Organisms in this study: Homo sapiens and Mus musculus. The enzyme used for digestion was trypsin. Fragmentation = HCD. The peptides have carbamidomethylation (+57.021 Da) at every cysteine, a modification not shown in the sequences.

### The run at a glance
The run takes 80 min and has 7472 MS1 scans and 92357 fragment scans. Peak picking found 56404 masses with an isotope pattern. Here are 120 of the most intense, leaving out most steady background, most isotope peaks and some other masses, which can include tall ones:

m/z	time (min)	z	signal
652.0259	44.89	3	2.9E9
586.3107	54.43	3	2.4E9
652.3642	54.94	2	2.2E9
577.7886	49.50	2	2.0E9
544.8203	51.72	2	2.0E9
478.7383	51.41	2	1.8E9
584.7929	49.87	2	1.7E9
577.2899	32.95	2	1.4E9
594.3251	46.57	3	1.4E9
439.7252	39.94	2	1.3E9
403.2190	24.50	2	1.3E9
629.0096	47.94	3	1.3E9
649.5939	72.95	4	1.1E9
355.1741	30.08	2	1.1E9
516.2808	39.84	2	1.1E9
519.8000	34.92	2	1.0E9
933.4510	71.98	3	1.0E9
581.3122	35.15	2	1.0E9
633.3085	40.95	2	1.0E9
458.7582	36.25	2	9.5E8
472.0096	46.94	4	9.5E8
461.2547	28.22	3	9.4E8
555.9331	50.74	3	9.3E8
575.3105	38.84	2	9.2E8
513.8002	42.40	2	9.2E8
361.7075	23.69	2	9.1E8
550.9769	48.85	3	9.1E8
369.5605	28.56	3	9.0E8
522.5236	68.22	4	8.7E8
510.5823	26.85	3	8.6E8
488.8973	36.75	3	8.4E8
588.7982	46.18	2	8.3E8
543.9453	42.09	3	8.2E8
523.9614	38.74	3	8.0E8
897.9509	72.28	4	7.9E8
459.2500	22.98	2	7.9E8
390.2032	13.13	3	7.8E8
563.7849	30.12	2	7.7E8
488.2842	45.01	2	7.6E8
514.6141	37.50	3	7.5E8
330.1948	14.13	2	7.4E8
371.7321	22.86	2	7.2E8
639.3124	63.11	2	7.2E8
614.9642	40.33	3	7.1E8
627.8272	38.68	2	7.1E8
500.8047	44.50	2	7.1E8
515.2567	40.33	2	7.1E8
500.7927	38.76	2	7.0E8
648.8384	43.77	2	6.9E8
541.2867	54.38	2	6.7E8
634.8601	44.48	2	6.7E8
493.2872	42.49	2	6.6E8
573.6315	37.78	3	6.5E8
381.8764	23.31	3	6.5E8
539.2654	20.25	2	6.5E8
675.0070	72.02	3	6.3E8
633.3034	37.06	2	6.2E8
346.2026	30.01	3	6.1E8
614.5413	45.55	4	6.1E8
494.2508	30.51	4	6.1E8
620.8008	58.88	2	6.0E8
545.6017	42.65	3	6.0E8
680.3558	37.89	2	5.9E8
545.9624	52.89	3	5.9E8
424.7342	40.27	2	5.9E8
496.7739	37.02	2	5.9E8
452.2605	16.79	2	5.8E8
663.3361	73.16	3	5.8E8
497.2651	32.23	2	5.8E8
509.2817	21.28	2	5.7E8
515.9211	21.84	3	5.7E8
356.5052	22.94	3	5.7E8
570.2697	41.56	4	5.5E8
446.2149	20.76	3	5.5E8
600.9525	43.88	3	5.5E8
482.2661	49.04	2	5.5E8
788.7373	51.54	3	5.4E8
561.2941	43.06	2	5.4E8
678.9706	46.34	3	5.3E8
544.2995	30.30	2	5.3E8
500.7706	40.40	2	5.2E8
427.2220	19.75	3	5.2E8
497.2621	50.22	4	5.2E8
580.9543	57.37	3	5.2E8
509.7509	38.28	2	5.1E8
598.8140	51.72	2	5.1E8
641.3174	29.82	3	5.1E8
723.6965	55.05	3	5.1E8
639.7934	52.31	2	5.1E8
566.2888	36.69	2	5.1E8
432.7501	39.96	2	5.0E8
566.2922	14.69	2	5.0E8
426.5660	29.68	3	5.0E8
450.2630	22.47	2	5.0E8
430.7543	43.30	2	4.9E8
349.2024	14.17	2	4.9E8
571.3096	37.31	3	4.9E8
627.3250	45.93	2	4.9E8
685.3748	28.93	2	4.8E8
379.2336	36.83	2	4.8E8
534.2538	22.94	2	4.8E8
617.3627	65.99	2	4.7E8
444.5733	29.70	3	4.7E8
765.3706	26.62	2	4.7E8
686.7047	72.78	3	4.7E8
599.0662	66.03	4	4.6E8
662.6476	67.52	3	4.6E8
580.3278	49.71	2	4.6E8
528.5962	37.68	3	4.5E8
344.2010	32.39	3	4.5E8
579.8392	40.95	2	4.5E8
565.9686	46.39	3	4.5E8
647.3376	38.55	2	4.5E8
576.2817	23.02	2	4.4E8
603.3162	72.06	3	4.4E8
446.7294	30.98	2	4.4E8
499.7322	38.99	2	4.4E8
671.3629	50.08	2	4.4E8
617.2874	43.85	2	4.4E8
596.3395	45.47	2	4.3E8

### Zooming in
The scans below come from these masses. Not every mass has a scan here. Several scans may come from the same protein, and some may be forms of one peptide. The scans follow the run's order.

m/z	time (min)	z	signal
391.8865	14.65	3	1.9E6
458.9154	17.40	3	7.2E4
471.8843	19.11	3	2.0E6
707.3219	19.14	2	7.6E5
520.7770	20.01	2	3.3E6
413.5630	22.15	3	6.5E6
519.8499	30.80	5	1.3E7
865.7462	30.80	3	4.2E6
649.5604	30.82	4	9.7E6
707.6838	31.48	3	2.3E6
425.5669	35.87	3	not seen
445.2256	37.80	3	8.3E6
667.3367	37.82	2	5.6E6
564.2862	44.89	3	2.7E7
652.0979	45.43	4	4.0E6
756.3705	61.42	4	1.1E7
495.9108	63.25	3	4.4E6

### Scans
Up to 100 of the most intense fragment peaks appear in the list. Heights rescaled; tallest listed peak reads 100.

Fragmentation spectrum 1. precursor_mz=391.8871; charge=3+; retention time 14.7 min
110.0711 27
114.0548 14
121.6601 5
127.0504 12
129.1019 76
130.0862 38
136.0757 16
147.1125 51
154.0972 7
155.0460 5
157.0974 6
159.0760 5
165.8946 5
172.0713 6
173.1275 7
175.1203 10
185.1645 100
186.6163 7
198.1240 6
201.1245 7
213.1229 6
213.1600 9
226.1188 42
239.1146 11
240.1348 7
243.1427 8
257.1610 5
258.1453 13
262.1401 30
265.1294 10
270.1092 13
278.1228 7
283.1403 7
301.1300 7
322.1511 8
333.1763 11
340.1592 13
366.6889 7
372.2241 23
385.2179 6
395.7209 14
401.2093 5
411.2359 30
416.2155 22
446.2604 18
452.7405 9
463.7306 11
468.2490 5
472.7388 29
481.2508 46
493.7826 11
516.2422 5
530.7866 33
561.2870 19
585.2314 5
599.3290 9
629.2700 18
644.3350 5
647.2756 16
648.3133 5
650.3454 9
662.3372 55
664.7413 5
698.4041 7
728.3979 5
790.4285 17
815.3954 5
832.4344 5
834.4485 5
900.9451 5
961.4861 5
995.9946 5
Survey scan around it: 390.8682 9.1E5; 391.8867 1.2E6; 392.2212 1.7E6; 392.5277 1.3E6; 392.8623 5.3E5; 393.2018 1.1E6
Candidate: LVGNKTDLADK
How sure: very high, 99%
Explained peaks: 185.1645 (a2), 129.1019 (y1-H2O), 662.3372 (y6), 147.1125 (y1), 481.2508 (y9^2), 130.0862 (y1-NH3), 530.7866 (y10^2), 262.1401 (y2), 472.7388 (y9-NH3^2), 561.2870 (y5), 446.2604 (y4), 790.4285 (y7), 395.7209 (y7^2), 333.1763 (y3), 213.1600 (b2), 452.7405 (y8^2), 243.1427 (NK internal), 172.0713 (GN internal), 157.0974 (VG internal), 961.4861 (y9), 728.3979 (b7)

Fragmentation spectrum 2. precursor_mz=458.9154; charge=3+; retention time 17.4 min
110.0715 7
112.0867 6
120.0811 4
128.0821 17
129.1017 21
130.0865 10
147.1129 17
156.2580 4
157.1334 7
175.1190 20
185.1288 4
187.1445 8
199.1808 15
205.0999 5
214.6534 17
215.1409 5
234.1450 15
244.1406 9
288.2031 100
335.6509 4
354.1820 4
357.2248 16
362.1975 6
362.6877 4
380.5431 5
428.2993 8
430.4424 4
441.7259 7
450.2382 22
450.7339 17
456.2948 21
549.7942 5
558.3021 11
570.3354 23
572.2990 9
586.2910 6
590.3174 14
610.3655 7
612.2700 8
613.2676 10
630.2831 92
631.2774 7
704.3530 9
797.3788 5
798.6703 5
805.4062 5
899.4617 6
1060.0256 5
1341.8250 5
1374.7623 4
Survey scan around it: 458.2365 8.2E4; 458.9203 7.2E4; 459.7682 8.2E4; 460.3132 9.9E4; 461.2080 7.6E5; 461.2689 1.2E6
Candidate: SRLVNTNENLSK
How sure: very high, 99%
Explained peaks: 570.3354 (b5), 129.1017 (y1-H2O), 456.2948 (b4), 147.1129 (y1), 357.2248 (b3), 234.1450 (y2), 590.3174 (y5), 130.0865 (y1-NH3), 704.3530 (y6), 244.1406 (b2), 572.2990 (y5-H2O), 428.2993 (a4), 112.0867 (Imm-R-NH3), 805.4062 (y7)

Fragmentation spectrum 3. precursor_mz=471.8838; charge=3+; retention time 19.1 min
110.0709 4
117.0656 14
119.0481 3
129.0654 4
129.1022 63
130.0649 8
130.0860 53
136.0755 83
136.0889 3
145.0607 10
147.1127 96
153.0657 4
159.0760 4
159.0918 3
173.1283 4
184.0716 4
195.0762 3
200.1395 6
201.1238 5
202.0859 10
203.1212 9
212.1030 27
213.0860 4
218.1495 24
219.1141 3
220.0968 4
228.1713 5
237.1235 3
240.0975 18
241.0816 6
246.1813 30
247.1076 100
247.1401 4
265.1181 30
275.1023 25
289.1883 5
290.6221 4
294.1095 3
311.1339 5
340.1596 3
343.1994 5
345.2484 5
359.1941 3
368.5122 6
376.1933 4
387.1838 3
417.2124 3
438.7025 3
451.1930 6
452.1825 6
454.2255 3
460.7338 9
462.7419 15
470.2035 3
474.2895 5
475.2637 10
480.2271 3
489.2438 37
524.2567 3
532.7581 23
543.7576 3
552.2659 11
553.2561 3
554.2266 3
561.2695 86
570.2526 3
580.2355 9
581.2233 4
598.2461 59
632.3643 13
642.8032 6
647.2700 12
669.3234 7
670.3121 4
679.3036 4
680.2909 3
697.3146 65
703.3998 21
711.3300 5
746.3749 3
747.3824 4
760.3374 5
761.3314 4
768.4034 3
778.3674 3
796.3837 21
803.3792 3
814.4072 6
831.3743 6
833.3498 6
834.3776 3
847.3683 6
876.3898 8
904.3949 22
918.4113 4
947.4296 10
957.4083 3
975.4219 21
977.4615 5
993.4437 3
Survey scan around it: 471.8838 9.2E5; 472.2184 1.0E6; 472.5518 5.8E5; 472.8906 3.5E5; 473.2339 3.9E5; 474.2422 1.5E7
Candidate: EYGSGSSRDWAAK
How sure: very high, 99%
Explained peaks: 147.1127 (y1), 561.2695 (y11^2), 136.0755 (Imm-Y), 129.1022 (y1-H2O), 130.0860 (y1-NH3), 489.2438 (y9^2), 265.1181 (a2), 275.1023 (b2-H2O), 218.1495 (y2), 532.7581 (y10^2), 552.2659 (y11-H2O^2), 475.2637 (y4), 460.7338 (y8^2), 200.1395 (y2-H2O), 642.8032 (y12^2), 289.1883 (y3), 977.4615 (y9), 201.1238 (y2-NH3), 581.2233 (b6), 417.2124 (y7^2), 159.0918 (Imm-W), 524.2567 (y10-NH3^2), 554.2266 (b10-H2O^2)

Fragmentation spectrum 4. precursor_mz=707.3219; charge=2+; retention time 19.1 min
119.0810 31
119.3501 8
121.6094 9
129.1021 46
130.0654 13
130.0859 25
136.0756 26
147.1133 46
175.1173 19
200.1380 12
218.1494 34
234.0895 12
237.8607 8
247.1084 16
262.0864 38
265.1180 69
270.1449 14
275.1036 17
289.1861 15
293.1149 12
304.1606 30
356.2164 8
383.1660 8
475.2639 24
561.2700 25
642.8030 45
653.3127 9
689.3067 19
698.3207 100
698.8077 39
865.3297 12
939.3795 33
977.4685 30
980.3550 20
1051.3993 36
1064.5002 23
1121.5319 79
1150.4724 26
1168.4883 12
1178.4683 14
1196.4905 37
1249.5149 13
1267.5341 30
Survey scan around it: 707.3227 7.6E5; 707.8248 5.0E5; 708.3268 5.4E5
Same neutral mass as scan 3, in a different charge state and at about the same time. The peaks in common include scan 3's y1, y2, y3, y4, y9, y11^2 and y12^2.
Candidate: EYGSGSSRDWAAK
How sure: very high, 99%
Explained peaks: 698.3207 (p-H2O^2), 1121.5319 (y11), 265.1180 (a2), 147.1133 (y1), 129.1021 (y1-H2O), 642.8030 (y12^2), 698.8077 (p-NH3^2), 1196.4905 (b11), 218.1494 (y2), 939.3795 (b9), 977.4685 (y9), 1267.5341 (b12), 136.0756 (Imm-Y), 561.2700 (y11^2), 130.0859 (y1-NH3), 475.2639 (y4), 1064.5002 (y10), 275.1036 (b2-H2O), 289.1861 (y3), 1178.4683 (b11-H2O), 1249.5149 (b12-H2O), 293.1149 (b2), 200.1380 (y2-H2O)

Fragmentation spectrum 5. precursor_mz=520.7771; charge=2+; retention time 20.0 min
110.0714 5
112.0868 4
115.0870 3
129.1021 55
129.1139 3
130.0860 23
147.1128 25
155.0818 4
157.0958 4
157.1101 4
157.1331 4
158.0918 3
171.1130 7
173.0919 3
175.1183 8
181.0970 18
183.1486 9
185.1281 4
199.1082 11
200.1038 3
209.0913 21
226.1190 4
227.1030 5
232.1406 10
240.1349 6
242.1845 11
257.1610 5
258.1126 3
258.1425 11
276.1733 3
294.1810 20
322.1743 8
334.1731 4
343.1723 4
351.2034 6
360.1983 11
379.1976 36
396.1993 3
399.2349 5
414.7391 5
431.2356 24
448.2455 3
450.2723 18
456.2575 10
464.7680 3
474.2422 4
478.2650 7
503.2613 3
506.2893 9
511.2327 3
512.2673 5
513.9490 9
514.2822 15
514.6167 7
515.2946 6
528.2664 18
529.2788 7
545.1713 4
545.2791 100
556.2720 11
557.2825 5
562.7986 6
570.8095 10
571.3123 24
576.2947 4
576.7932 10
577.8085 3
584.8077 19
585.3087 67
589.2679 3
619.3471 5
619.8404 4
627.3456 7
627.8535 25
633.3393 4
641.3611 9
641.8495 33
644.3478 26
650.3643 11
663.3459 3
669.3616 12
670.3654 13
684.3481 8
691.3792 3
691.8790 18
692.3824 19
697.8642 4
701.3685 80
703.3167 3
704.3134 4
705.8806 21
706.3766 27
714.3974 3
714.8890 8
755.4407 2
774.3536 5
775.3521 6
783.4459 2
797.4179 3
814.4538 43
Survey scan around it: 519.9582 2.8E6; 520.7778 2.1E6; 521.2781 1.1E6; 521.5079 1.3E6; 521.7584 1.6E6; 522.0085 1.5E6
Candidate: EPLGVNAQGR
How sure: very high, 99%
Explained peaks: 545.2791 (y5), 701.3685 (y7), 814.4538 (y8), 379.1976 (b4-H2O), 644.3478 (y6), 431.2356 (y4), 209.0913 (b2-H2O), 360.1983 (y3), 199.1082 (a2), 232.1406 (y2), 456.2575 (y9^2), 175.1183 (y1), 684.3481 (y7-NH3), 322.1743 (b3-H2O), 478.2650 (b5-H2O), 227.1030 (b2), 512.2673 (p-NH3^2), 112.0868 (Imm-R-NH3), 157.1101 (y1-H2O), 343.1723 (y3-NH3), 129.1139 (Imm-R), 663.3459 (b7-H2O), 158.0918 (y1-NH3)

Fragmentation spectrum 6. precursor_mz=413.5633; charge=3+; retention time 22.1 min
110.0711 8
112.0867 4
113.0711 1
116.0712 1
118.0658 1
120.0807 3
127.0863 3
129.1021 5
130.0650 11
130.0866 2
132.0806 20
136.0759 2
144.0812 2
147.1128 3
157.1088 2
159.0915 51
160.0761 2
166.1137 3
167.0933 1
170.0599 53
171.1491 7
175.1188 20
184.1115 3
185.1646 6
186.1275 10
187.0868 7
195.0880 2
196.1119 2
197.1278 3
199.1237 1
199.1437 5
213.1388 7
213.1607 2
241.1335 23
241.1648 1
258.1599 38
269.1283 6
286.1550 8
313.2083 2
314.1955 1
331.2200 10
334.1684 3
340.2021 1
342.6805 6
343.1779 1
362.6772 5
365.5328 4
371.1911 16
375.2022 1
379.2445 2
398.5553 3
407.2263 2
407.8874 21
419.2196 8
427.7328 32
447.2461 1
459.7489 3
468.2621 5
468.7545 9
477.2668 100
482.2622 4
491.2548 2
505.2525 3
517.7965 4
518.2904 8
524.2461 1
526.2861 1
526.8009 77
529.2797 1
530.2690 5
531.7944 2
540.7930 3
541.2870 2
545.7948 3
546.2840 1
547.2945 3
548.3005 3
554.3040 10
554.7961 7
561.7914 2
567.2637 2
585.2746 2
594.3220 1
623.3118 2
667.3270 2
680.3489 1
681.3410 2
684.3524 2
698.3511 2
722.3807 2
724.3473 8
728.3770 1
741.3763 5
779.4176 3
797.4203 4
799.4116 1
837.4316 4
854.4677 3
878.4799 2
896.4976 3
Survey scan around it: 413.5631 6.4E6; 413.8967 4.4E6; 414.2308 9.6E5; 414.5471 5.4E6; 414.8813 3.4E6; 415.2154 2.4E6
Candidate: RETHEALARR
How sure: low, 45%
Explained peaks: 477.2668 (y8^2), 258.1599 (a2), 407.8874 (p-NH3^3), 175.1188 (y1), 331.2200 (y2), 468.7545 (y8-NH3^2), 419.2196 (b7^2), 286.1550 (b2), 724.3473 (b6), 110.0711 (Imm-H), 269.1283 (b2-NH3), 468.2621 (y8-H2O^2), 362.6772 (b6^2), 837.4316 (b7), 112.0867 (Imm-R-NH3), 166.1137 (y2^2), 157.1088 (y1-H2O), 314.1955 (y2-NH3)

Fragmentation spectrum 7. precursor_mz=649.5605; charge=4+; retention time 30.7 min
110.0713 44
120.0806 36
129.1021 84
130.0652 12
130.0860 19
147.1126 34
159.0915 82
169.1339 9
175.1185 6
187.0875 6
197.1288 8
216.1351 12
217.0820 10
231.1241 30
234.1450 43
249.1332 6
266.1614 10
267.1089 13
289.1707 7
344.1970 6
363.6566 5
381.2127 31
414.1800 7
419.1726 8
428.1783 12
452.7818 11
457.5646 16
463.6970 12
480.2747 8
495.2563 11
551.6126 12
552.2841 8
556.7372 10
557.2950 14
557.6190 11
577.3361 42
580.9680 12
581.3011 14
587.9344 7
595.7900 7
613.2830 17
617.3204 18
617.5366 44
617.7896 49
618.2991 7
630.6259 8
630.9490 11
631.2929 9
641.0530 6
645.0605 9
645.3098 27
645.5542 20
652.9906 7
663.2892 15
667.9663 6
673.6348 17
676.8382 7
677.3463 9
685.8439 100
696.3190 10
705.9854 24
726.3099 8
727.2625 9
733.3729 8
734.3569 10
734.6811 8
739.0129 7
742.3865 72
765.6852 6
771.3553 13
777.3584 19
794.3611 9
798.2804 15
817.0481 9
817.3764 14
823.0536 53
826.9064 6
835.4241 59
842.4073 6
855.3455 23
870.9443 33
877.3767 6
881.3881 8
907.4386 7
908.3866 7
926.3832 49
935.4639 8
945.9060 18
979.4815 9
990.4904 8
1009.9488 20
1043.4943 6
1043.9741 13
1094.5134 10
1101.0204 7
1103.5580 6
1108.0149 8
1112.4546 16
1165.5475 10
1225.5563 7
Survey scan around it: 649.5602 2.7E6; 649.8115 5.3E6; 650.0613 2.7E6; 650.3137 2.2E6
Candidate: KHEDESEAWLHRQNEEPVFSK
How sure: very high, 99%
Explained peaks: 685.8439 (y11^2), 129.1021 (y1-H2O), 159.0915 (Imm-W), 742.3865 (y12^2), 835.4241 (y7), 823.0536 (y20^3), 617.7896 (y20^4 13C), 926.3832 (b8), 617.5366 (y20^4), 110.0713 (Imm-H), 234.1450 (y2), 577.3361 (y5), 120.0806 (Imm-F), 147.1126 (y1), 870.9443 (y14^2), 381.2127 (y3), 645.3098 (p-NH3^4), 705.9854 (b17^3), 855.3455 (b7), 1009.9488 (b16^2), 130.0860 (y1-NH3), 777.3584 (y19^3), 617.3204 (y10^2), 613.2830 (b10^2), 673.6348 (b16^3), 457.5646 (y11^3), 1112.4546 (b9), 817.3764 (b20^3 13C), 581.3011 (y14^3 13C), 557.2950 (y13^3), 267.1089 (HE internal), 463.6970 (b8^2), 216.1351 (y2-H2O), 428.1783 (b7^2), 580.9680 (y14^3), 495.2563 (y12^3), 556.7372 (b9^2), 734.3569 (y18^3), 266.1614 (b2), 217.0820 (ES internal), 1165.5475 (y19^2), 645.0605 (p-H2O^4), 817.0481 (b20^3), 169.1339 (PV-CO internal), 1108.0149 (b18^2), 630.6259 (b15^3), 935.4639 (y15^2), 726.3099 (b6), 419.1726 (b7-H2O^2), 480.2747 (y4), 197.1288 (PV internal), 733.3729 (y12-H2O^2), 652.9906 (y16^3), 908.3866 (b8-H2O), 289.1707 (y5^2), 739.0129 (b18^3), 1225.5563 (b10), 1101.0204 (y18^2), 676.8382 (y11-H2O^2), 344.1970 (PVF internal), 249.1332 (b2-NH3), 1043.4943 (y17^2), 826.9064 (y13-NH3^2), 363.6566 (b6^2)

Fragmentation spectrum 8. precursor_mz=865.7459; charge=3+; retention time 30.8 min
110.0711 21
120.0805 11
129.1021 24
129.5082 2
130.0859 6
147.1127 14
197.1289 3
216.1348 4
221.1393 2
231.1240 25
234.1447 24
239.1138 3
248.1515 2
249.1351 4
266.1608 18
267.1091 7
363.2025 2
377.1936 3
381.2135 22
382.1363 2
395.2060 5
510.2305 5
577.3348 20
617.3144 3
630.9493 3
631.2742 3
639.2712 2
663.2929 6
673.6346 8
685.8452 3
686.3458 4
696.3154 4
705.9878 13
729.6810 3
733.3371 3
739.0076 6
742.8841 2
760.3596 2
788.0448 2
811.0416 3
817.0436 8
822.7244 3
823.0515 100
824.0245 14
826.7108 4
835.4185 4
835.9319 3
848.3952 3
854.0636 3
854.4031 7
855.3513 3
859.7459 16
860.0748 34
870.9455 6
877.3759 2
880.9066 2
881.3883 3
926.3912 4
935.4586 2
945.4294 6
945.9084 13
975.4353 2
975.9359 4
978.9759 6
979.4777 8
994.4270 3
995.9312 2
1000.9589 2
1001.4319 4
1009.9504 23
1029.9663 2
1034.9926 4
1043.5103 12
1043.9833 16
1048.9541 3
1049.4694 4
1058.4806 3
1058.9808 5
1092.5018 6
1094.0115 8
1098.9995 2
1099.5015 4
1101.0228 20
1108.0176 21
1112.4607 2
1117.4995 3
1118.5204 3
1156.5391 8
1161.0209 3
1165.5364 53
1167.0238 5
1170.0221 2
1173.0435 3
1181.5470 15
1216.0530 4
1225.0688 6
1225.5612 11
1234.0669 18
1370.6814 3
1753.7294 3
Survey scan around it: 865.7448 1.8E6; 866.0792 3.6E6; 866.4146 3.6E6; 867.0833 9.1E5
The same neutral mass as scan 7, in a different charge state and at about the same time. Recurring here: that scan's y10^2, y11^2, y14^2, y15^2, y17^2, y18^2, y19^2 and y20^3.
Candidate: KHEDESEAWLHRQNEEPVFSK
How sure: very high, 99%
Explained peaks: 823.0515 (y20^3), 1165.5364 (y19^2), 860.0748 (p-NH3^3), 234.1447 (y2), 129.1021 (y1-H2O), 1009.9504 (b16^2), 381.2135 (y3), 1108.0176 (b18^2), 110.0711 (Imm-H), 1101.0228 (y18^2), 577.3348 (y5), 1234.0669 (y20^2), 266.1608 (b2), 859.7459 (p-H2O^3), 1181.5470 (b19^2), 147.1127 (y1), 1043.5103 (y17^2), 1225.5612 (b20^2 13C), 120.0805 (Imm-F), 979.4777 (y16^2 13C), 1156.5391 (y19-H2O^2), 267.1091 (HE internal), 945.4294 (b15^2), 978.9759 (y16^2), 130.0859 (y1-NH3), 870.9455 (y14^2), 1225.0688 (b20^2), 1092.5018 (y18-NH3^2), 395.2060 (b3), 510.2305 (b4), 1058.9808 (b17^2 13C), 1049.4694 (b17-H2O^2), 1034.9926 (y17-NH3^2), 1099.5015 (b18-NH3^2), 1001.4319 (b16-NH3^2), 926.3912 (b8), 835.4185 (y7), 249.1351 (b2-NH3), 1216.0530 (b20-H2O^2), 686.3458 (y11^2 13C), 216.1348 (y2-H2O), 617.3144 (y10^2), 685.8452 (y11^2), 1058.4806 (b17^2), 377.1936 (b3-H2O), 197.1289 (PV internal), 1370.6814 (y11), 1173.0435 (b19-NH3^2), 239.1138 (HE-CO internal), 855.3513 (b7), 639.2712 (b5), 363.2025 (y3-H2O), 1098.9995 (b18-H2O^2), 248.1515 (b2-H2O), 880.9066 (b14^2), 382.1363 (HED internal), 935.4586 (y15^2), 1112.4607 (b9)

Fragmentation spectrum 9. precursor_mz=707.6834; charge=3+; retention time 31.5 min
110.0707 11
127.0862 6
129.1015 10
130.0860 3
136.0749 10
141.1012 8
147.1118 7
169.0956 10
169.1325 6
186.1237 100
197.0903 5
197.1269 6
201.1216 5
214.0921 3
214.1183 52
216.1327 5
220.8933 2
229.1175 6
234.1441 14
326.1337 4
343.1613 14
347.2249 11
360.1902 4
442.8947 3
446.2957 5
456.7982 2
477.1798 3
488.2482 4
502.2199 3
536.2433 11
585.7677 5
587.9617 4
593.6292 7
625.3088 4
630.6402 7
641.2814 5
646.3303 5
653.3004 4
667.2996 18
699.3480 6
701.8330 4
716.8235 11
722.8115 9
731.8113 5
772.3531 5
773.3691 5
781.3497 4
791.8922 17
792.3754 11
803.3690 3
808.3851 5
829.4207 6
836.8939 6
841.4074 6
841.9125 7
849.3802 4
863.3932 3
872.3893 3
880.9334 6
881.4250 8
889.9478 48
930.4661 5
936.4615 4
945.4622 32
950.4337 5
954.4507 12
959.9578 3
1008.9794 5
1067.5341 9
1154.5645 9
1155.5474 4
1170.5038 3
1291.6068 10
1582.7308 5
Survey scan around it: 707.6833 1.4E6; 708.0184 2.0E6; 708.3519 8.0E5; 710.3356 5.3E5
Candidate: NVEPVYQHSHTGYYVLSK
How sure: very high, 99%
Explained peaks: 186.1237 (a2), 214.1183 (b2), 889.9478 (y15^2), 945.4622 (y16-H2O^2), 791.8922 (y13^2), 234.1441 (y2), 343.1613 (b3), 954.4507 (y16^2), 347.2249 (y3), 110.0707 (Imm-H), 129.1015 (y1-H2O), 136.0749 (Imm-Y), 1154.5645 (y10), 1067.5341 (y9), 881.4250 (y15-NH3^2), 841.9125 (y14^2 13C), 147.1118 (y1), 593.6292 (y15^3), 880.9334 (y15-H2O^2), 229.1175 (VE internal), 841.4074 (y14^2), 169.1325 (PV-CO internal), 197.1269 (PV internal), 201.1216 (LS internal), 216.1327 (y2-H2O), 446.2957 (y4), 646.3303 (y11^2), 950.4337 (b8-NH3), 197.0903 (b2-NH3), 488.2482 (PVYQ internal), 326.1337 (b3-NH3), 701.8330 (y12-NH3^2), 360.1902 (PVY internal), 625.3088 (PVYQH internal), 130.0860 (y1-NH3)

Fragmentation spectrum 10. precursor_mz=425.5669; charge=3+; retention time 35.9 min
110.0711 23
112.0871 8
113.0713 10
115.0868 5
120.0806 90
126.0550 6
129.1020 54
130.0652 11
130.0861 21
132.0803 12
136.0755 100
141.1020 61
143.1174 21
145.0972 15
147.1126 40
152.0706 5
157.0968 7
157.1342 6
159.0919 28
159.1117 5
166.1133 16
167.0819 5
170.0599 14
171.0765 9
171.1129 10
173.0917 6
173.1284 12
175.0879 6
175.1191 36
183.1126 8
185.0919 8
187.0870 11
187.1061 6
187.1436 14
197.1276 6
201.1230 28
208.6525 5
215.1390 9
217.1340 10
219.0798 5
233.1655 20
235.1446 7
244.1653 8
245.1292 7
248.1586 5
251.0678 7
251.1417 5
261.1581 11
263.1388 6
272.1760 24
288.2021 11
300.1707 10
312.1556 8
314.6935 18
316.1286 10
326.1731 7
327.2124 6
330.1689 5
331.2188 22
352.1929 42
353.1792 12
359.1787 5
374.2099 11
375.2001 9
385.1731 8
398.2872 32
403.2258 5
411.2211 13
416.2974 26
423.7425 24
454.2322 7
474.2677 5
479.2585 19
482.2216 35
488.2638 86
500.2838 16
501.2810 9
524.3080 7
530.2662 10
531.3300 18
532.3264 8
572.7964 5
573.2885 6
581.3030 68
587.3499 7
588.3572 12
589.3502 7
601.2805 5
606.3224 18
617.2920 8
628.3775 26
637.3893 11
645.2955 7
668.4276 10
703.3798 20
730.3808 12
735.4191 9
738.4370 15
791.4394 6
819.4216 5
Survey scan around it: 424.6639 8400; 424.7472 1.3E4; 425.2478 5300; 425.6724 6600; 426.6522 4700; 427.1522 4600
Candidate: LWEVTVTDRR
How sure: very high, 99%
Explained peaks: 488.2638 (y8^2), 581.3030 (y9^2), 175.1191 (y1), 159.0919 (Imm-W), 272.1760 (a2), 423.7425 (y7^2), 331.2188 (y2), 479.2585 (y8-H2O^2), 166.1133 (y2^2), 730.3808 (y6-NH3), 374.2099 (y6^2), 530.2662 (y4-NH3), 300.1707 (b2), 112.0871 (Imm-R-NH3)

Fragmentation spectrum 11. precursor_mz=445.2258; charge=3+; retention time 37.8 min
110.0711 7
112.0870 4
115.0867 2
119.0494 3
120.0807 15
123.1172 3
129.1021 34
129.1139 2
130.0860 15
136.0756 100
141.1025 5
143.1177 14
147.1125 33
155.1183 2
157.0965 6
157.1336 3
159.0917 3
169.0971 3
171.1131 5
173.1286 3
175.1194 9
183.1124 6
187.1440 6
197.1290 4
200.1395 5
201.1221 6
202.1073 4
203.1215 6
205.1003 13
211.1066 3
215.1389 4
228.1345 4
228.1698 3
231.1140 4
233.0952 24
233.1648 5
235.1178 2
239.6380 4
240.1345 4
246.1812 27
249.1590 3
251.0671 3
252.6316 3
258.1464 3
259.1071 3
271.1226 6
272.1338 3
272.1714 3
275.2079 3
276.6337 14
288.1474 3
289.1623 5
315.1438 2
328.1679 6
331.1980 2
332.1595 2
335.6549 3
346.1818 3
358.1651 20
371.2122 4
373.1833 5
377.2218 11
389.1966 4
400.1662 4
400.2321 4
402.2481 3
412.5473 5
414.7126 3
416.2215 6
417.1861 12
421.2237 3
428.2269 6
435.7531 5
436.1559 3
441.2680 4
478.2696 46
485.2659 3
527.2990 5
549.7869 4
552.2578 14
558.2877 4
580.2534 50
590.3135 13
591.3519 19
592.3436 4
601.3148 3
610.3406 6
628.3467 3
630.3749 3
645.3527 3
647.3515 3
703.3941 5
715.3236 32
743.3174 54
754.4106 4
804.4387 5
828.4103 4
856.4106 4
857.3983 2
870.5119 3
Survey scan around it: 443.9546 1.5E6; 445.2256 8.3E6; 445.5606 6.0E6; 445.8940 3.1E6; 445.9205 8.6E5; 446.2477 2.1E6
Candidate: MREYYITMVK
How sure: very high, 99%
Explained peaks: 136.0756 (Imm-Y), 743.3174 (b5), 580.2534 (b4), 478.2696 (y4), 129.1021 (y1-H2O), 147.1125 (y1), 715.3236 (a5), 246.1812 (y2), 233.0952 (TM internal), 591.3519 (y5), 130.0860 (y1-NH3), 552.2578 (a4), 205.1003 (TM-CO internal), 417.1861 (b3), 377.2218 (y3), 187.1440 (IT-CO internal), 328.1679 (ITM-H2O internal), 203.1215 (MV-CO internal), 271.1226 (b2-NH3), 215.1389 (IT internal), 856.4106 (b6), 828.4103 (a6), 197.1290 (IT-H2O internal), 389.1966 (a3), 231.1140 (MV internal), 239.6380 (y4^2), 112.0870 (Imm-R-NH3), 754.4106 (y6), 400.1662 (b3-NH3), 288.1474 (b2), 228.1698 (y2-H2O), 346.1818 (ITM internal), 129.1139 (Imm-R)

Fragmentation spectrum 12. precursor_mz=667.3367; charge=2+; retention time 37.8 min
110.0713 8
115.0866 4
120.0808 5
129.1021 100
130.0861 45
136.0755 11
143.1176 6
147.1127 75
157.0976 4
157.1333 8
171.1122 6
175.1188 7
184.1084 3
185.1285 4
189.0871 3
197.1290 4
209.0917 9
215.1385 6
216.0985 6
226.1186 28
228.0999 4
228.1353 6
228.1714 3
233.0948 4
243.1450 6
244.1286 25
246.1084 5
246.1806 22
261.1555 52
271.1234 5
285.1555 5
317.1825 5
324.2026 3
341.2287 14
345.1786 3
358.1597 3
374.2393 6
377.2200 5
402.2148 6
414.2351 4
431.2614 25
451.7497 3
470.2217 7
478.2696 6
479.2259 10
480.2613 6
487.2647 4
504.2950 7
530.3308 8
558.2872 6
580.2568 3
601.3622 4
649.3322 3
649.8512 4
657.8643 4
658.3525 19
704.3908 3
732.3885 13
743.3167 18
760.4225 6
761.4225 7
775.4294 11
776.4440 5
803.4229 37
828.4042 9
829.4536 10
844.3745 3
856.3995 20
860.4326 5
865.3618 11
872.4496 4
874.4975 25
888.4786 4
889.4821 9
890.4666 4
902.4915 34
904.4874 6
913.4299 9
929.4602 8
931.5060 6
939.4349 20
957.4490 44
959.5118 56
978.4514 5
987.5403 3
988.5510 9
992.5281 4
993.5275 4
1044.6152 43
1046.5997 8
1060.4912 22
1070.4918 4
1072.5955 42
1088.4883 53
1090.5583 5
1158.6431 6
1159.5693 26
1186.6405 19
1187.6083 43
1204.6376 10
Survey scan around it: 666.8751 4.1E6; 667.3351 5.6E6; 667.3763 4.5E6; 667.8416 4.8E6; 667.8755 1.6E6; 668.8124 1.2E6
The same neutral mass as scan 11, at another charge and at about the same time. Shared peaks include that scan's b4, b5, b6, y1, y2, y3 and y4.
Candidate: MREYYITMVK
How sure: very high, 99%
Explained peaks: 129.1021 (y1-H2O), 147.1127 (y1), 1088.4883 (b8), 130.0861 (y1-NH3), 957.4490 (b7), 1060.4912 (a8), 246.1806 (y2), 939.4349 (b7-H2O), 856.3995 (b6), 743.3167 (b5), 136.0755 (Imm-Y), 479.2259 (b7^2), 828.4042 (a6), 470.2217 (b7-H2O^2), 478.2696 (y4), 377.2200 (y3), 271.1234 (b2-NH3), 228.1714 (y2-H2O), 580.2568 (b4)

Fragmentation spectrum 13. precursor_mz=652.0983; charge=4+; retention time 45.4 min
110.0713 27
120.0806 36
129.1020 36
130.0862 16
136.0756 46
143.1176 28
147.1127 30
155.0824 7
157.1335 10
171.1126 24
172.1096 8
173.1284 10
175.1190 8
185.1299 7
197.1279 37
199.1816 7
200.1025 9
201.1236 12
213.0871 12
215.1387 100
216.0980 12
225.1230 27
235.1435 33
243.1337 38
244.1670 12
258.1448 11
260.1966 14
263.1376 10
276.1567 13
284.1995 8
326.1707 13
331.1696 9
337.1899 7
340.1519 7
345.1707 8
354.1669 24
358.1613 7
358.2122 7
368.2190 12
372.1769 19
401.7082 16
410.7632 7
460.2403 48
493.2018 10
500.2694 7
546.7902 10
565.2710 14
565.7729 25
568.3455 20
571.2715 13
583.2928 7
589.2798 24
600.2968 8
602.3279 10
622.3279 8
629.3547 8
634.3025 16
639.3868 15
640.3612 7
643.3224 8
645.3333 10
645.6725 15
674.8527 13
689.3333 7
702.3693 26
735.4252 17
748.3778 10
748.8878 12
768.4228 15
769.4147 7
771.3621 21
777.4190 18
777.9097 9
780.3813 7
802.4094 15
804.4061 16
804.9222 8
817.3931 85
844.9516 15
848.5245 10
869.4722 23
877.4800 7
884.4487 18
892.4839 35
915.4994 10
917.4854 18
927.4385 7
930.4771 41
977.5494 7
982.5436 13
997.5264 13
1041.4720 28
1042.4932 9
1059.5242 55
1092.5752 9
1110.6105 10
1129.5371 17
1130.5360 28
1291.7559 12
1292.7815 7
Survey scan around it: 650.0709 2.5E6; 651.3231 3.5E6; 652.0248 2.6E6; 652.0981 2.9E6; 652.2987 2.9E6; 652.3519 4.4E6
Candidate: LAHRVSALEDQQFLIIHATADEK
How sure: very high, 99%
Explained peaks: 129.1020 (y1-H2O), 120.0806 (Imm-F), 147.1127 (y1), 110.0713 (Imm-H), 771.3621 (y7), 777.4190 (b21^3), 884.4487 (y8), 735.4252 (b7), 130.0862 (y1-NH3), 634.3025 (y6), 997.5264 (y9), 276.1567 (y2), 674.8527 (b12^2), 748.8878 (y13-NH3^2), 368.2190 (b7^2), 258.1448 (y2-H2O), 848.5245 (b8), 748.3778 (b13^2), 157.1335 (a2), 1110.6105 (y10), 546.7902 (b10^2), 1092.5752 (b10), 629.3547 (y11^2), 804.9222 (b14^2), 340.1519 (LED-H2O internal), 358.1613 (LED internal), 185.1299 (b2), 977.5494 (b9)
Another precursor seems to contribute: EIEIDIEPTDK, charge 2, m/z 651.32; its peaks: 243.1337 (b2), 372.1769 (b3), 460.2403 (y4), 589.2798 (y5), 702.3693 (y6), 817.3931 (y7), 930.4771 (y8), 1059.5242 (y9)

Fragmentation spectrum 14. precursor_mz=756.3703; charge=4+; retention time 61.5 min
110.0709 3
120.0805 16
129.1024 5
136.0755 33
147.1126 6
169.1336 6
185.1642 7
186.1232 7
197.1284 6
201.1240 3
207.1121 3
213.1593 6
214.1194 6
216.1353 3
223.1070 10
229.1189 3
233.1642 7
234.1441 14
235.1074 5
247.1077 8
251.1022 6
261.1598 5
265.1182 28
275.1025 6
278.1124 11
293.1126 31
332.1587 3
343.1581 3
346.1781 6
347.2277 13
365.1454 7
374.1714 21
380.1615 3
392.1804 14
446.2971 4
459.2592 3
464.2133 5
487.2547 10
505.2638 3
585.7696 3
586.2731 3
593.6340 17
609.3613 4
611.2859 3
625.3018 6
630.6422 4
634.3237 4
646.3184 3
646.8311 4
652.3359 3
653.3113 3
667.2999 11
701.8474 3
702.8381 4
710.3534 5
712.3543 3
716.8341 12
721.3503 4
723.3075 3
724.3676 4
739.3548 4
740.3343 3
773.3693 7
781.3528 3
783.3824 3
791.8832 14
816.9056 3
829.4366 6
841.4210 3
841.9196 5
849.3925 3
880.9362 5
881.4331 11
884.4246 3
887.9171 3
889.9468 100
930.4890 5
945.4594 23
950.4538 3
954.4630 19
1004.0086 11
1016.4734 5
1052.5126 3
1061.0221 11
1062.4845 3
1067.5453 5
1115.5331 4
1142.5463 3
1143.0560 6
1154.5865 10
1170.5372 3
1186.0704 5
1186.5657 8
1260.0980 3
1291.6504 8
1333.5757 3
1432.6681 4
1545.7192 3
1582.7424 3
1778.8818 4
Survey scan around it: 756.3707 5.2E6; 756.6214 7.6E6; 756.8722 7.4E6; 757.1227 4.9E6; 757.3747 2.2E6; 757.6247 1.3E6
Relative to scan 9, the neutral mass is about 901.42 Da heavier. Shared peaks include scan 9's y9, y10, y11^2, y13^2, y14^2, y15^2, y15^3 and y16^2. Moved by the same mass: scan 9's b2 to 1115.5331 (b9 here).
Candidate: EYVLFSYNVEPVYQHSHTGYYVLSK
How sure: very high, 99%
Explained peaks: 889.9468 (y15^2), 136.0755 (Imm-Y), 293.1126 (b2), 265.1182 (a2), 945.4594 (y16-H2O^2), 374.1714 (b3-H2O), 954.4630 (y16^2), 593.6340 (y15^3), 120.0805 (Imm-F), 234.1441 (y2), 791.8832 (y13^2), 392.1804 (b3), 347.2277 (y3), 1061.0221 (y18^2), 278.1124 (YN internal), 1004.0086 (y17^2), 881.4331 (y15-NH3^2), 487.2547 (b4-H2O), 223.1070 (SY-CO internal), 1154.5865 (y10), 1186.5657 (y20^2 13C), 1291.6504 (y11), 185.1642 (VL-CO internal), 233.1642 (LF-CO internal), 186.1232 (NV-CO internal), 365.1454 (SYN internal), 251.1022 (SY internal), 147.1126 (y1), 214.1194 (NV internal), 275.1025 (b2-H2O), 1143.0560 (y19^2 13C), 169.1336 (PV-CO internal), 197.1284 (PV internal), 829.4366 (y7), 213.1593 (VL internal), 880.9362 (y15-H2O^2), 1016.4734 (b8), 129.1024 (y1-H2O), 261.1598 (LF internal), 710.3534 (y12^2), 930.4890 (y8), 1067.5453 (y9), 1186.0704 (y20^2), 235.1074 (FS internal), 464.2133 (SYNV internal), 841.9196 (y14^2 13C), 446.2971 (y4), 739.3548 (b6), 1115.5331 (b9), 634.3237 (b5-H2O), 609.3613 (y5), 1778.8818 (y15), 721.3503 (b6-H2O), 1582.7424 (y13), 207.1121 (FS-CO internal), 201.1240 (LS internal), 783.3824 (y13-NH3^2), 646.3184 (y11^2), 884.4246 (b7-H2O), 505.2638 (b4), 110.0709 (Imm-H), 841.4210 (y14^2), 343.1581 (NVE internal), 1052.5126 (y18-NH3^2), 1142.5463 (y19^2), 701.8474 (y12-NH3^2), 229.1189 (VE internal), 652.3359 (b5), 216.1353 (y2-H2O)

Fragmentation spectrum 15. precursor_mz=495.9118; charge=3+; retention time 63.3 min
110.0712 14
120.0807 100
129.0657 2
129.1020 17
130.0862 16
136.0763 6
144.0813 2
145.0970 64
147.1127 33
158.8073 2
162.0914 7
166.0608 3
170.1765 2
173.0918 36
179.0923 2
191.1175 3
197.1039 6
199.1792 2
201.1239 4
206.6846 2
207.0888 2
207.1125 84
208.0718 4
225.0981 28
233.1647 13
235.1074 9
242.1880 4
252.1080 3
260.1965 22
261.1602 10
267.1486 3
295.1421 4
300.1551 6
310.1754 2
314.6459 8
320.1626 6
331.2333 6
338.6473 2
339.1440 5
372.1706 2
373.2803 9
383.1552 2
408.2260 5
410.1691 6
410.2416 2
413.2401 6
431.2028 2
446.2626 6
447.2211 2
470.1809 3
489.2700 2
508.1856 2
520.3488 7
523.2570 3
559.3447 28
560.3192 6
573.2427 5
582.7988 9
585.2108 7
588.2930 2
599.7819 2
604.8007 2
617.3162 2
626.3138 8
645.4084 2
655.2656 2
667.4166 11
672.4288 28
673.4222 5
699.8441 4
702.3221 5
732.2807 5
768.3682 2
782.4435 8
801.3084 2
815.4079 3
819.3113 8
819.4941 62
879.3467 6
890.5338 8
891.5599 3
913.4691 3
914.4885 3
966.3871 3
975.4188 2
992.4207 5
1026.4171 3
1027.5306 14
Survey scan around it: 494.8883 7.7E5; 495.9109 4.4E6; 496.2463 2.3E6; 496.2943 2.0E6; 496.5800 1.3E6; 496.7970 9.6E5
Candidate: SFSHNMDFFLLK
How sure: very high, 99%
Explained peaks: 120.0807 (Imm-F), 207.1125 (a2), 147.1127 (y1), 225.0981 (SH internal), 260.1965 (y2), 129.1020 (y1-H2O), 130.0862 (y1-NH3), 1027.5306 (y8), 110.0712 (Imm-H), 233.1647 (FL-CO internal), 667.4166 (y5), 261.1602 (FL internal), 373.2803 (y3), 235.1074 (b2), 582.7988 (y9^2), 626.3138 (y10^2), 782.4435 (y6), 819.3113 (b7), 520.3488 (y4), 197.1039 (SH-CO internal), 410.1691 (DFF internal), 573.2427 (b5), 408.2260 (FFL internal), 295.1421 (FF internal), 242.1880 (y2-H2O), 699.8441 (y11^2), 966.3871 (b8), 267.1486 (FF-CO internal), 470.1809 (SHNM internal), 523.2570 (DFFL internal), 252.1080 (HN internal), 801.3084 (b7-H2O), 508.1856 (NMDF internal), 207.0888 (SH-H2O internal)

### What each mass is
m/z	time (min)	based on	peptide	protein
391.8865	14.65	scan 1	LVGNKTDLADK	Rab6b (or a close relative)
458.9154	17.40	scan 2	SRLVNTNENLSK	Vti1b
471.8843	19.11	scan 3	EYGSGSSRDWAAK	Aco1
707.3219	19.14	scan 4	EYGSGSSRDWAAK	Aco1
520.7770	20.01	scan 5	EPLGVNAQGR	Aco1
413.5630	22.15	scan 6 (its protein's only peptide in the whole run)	RETHEALARR (only a guess)	Mad1l1, if the peptide is right (rests on one peptide)
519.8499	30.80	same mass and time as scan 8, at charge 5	KHEDESEAWLHRQNEEPVFSK	Dpp6
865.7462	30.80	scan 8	KHEDESEAWLHRQNEEPVFSK	Dpp6
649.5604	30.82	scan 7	KHEDESEAWLHRQNEEPVFSK	Dpp6
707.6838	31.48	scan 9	NVEPVYQHSHTGYYVLSK	Dpp6
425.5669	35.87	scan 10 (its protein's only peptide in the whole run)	LWEVTVTDRR	Nkiras1 (rests on one peptide)
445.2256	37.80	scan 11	MREYYITMVK	Dpp6
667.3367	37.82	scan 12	MREYYITMVK	Dpp6
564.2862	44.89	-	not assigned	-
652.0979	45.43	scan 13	LAHRVSALEDQQFLIIHATADEK	Dpp6
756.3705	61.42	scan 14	EYVLFSYNVEPVYQHSHTGYYVLSK	Dpp6
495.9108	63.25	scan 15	SFSHNMDFFLLK	Dpp6

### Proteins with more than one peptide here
- Scans 3, 4 and 5: 2 peptides of Cytoplasmic aconitate hydratase (Aco1, P28271). These scans cover residues 573-582 and 773-785 of its 889 residues.
- Scans 7, 8, 9, 11, 12, 13, 14 and 15: 6 peptides of A-type potassium channel modulatory protein DPP6 (Dpp6, Q9Z218). These scans cover residues 138-162, 317-326, 360-380, 481-492 and 711-733 of its 804 residues.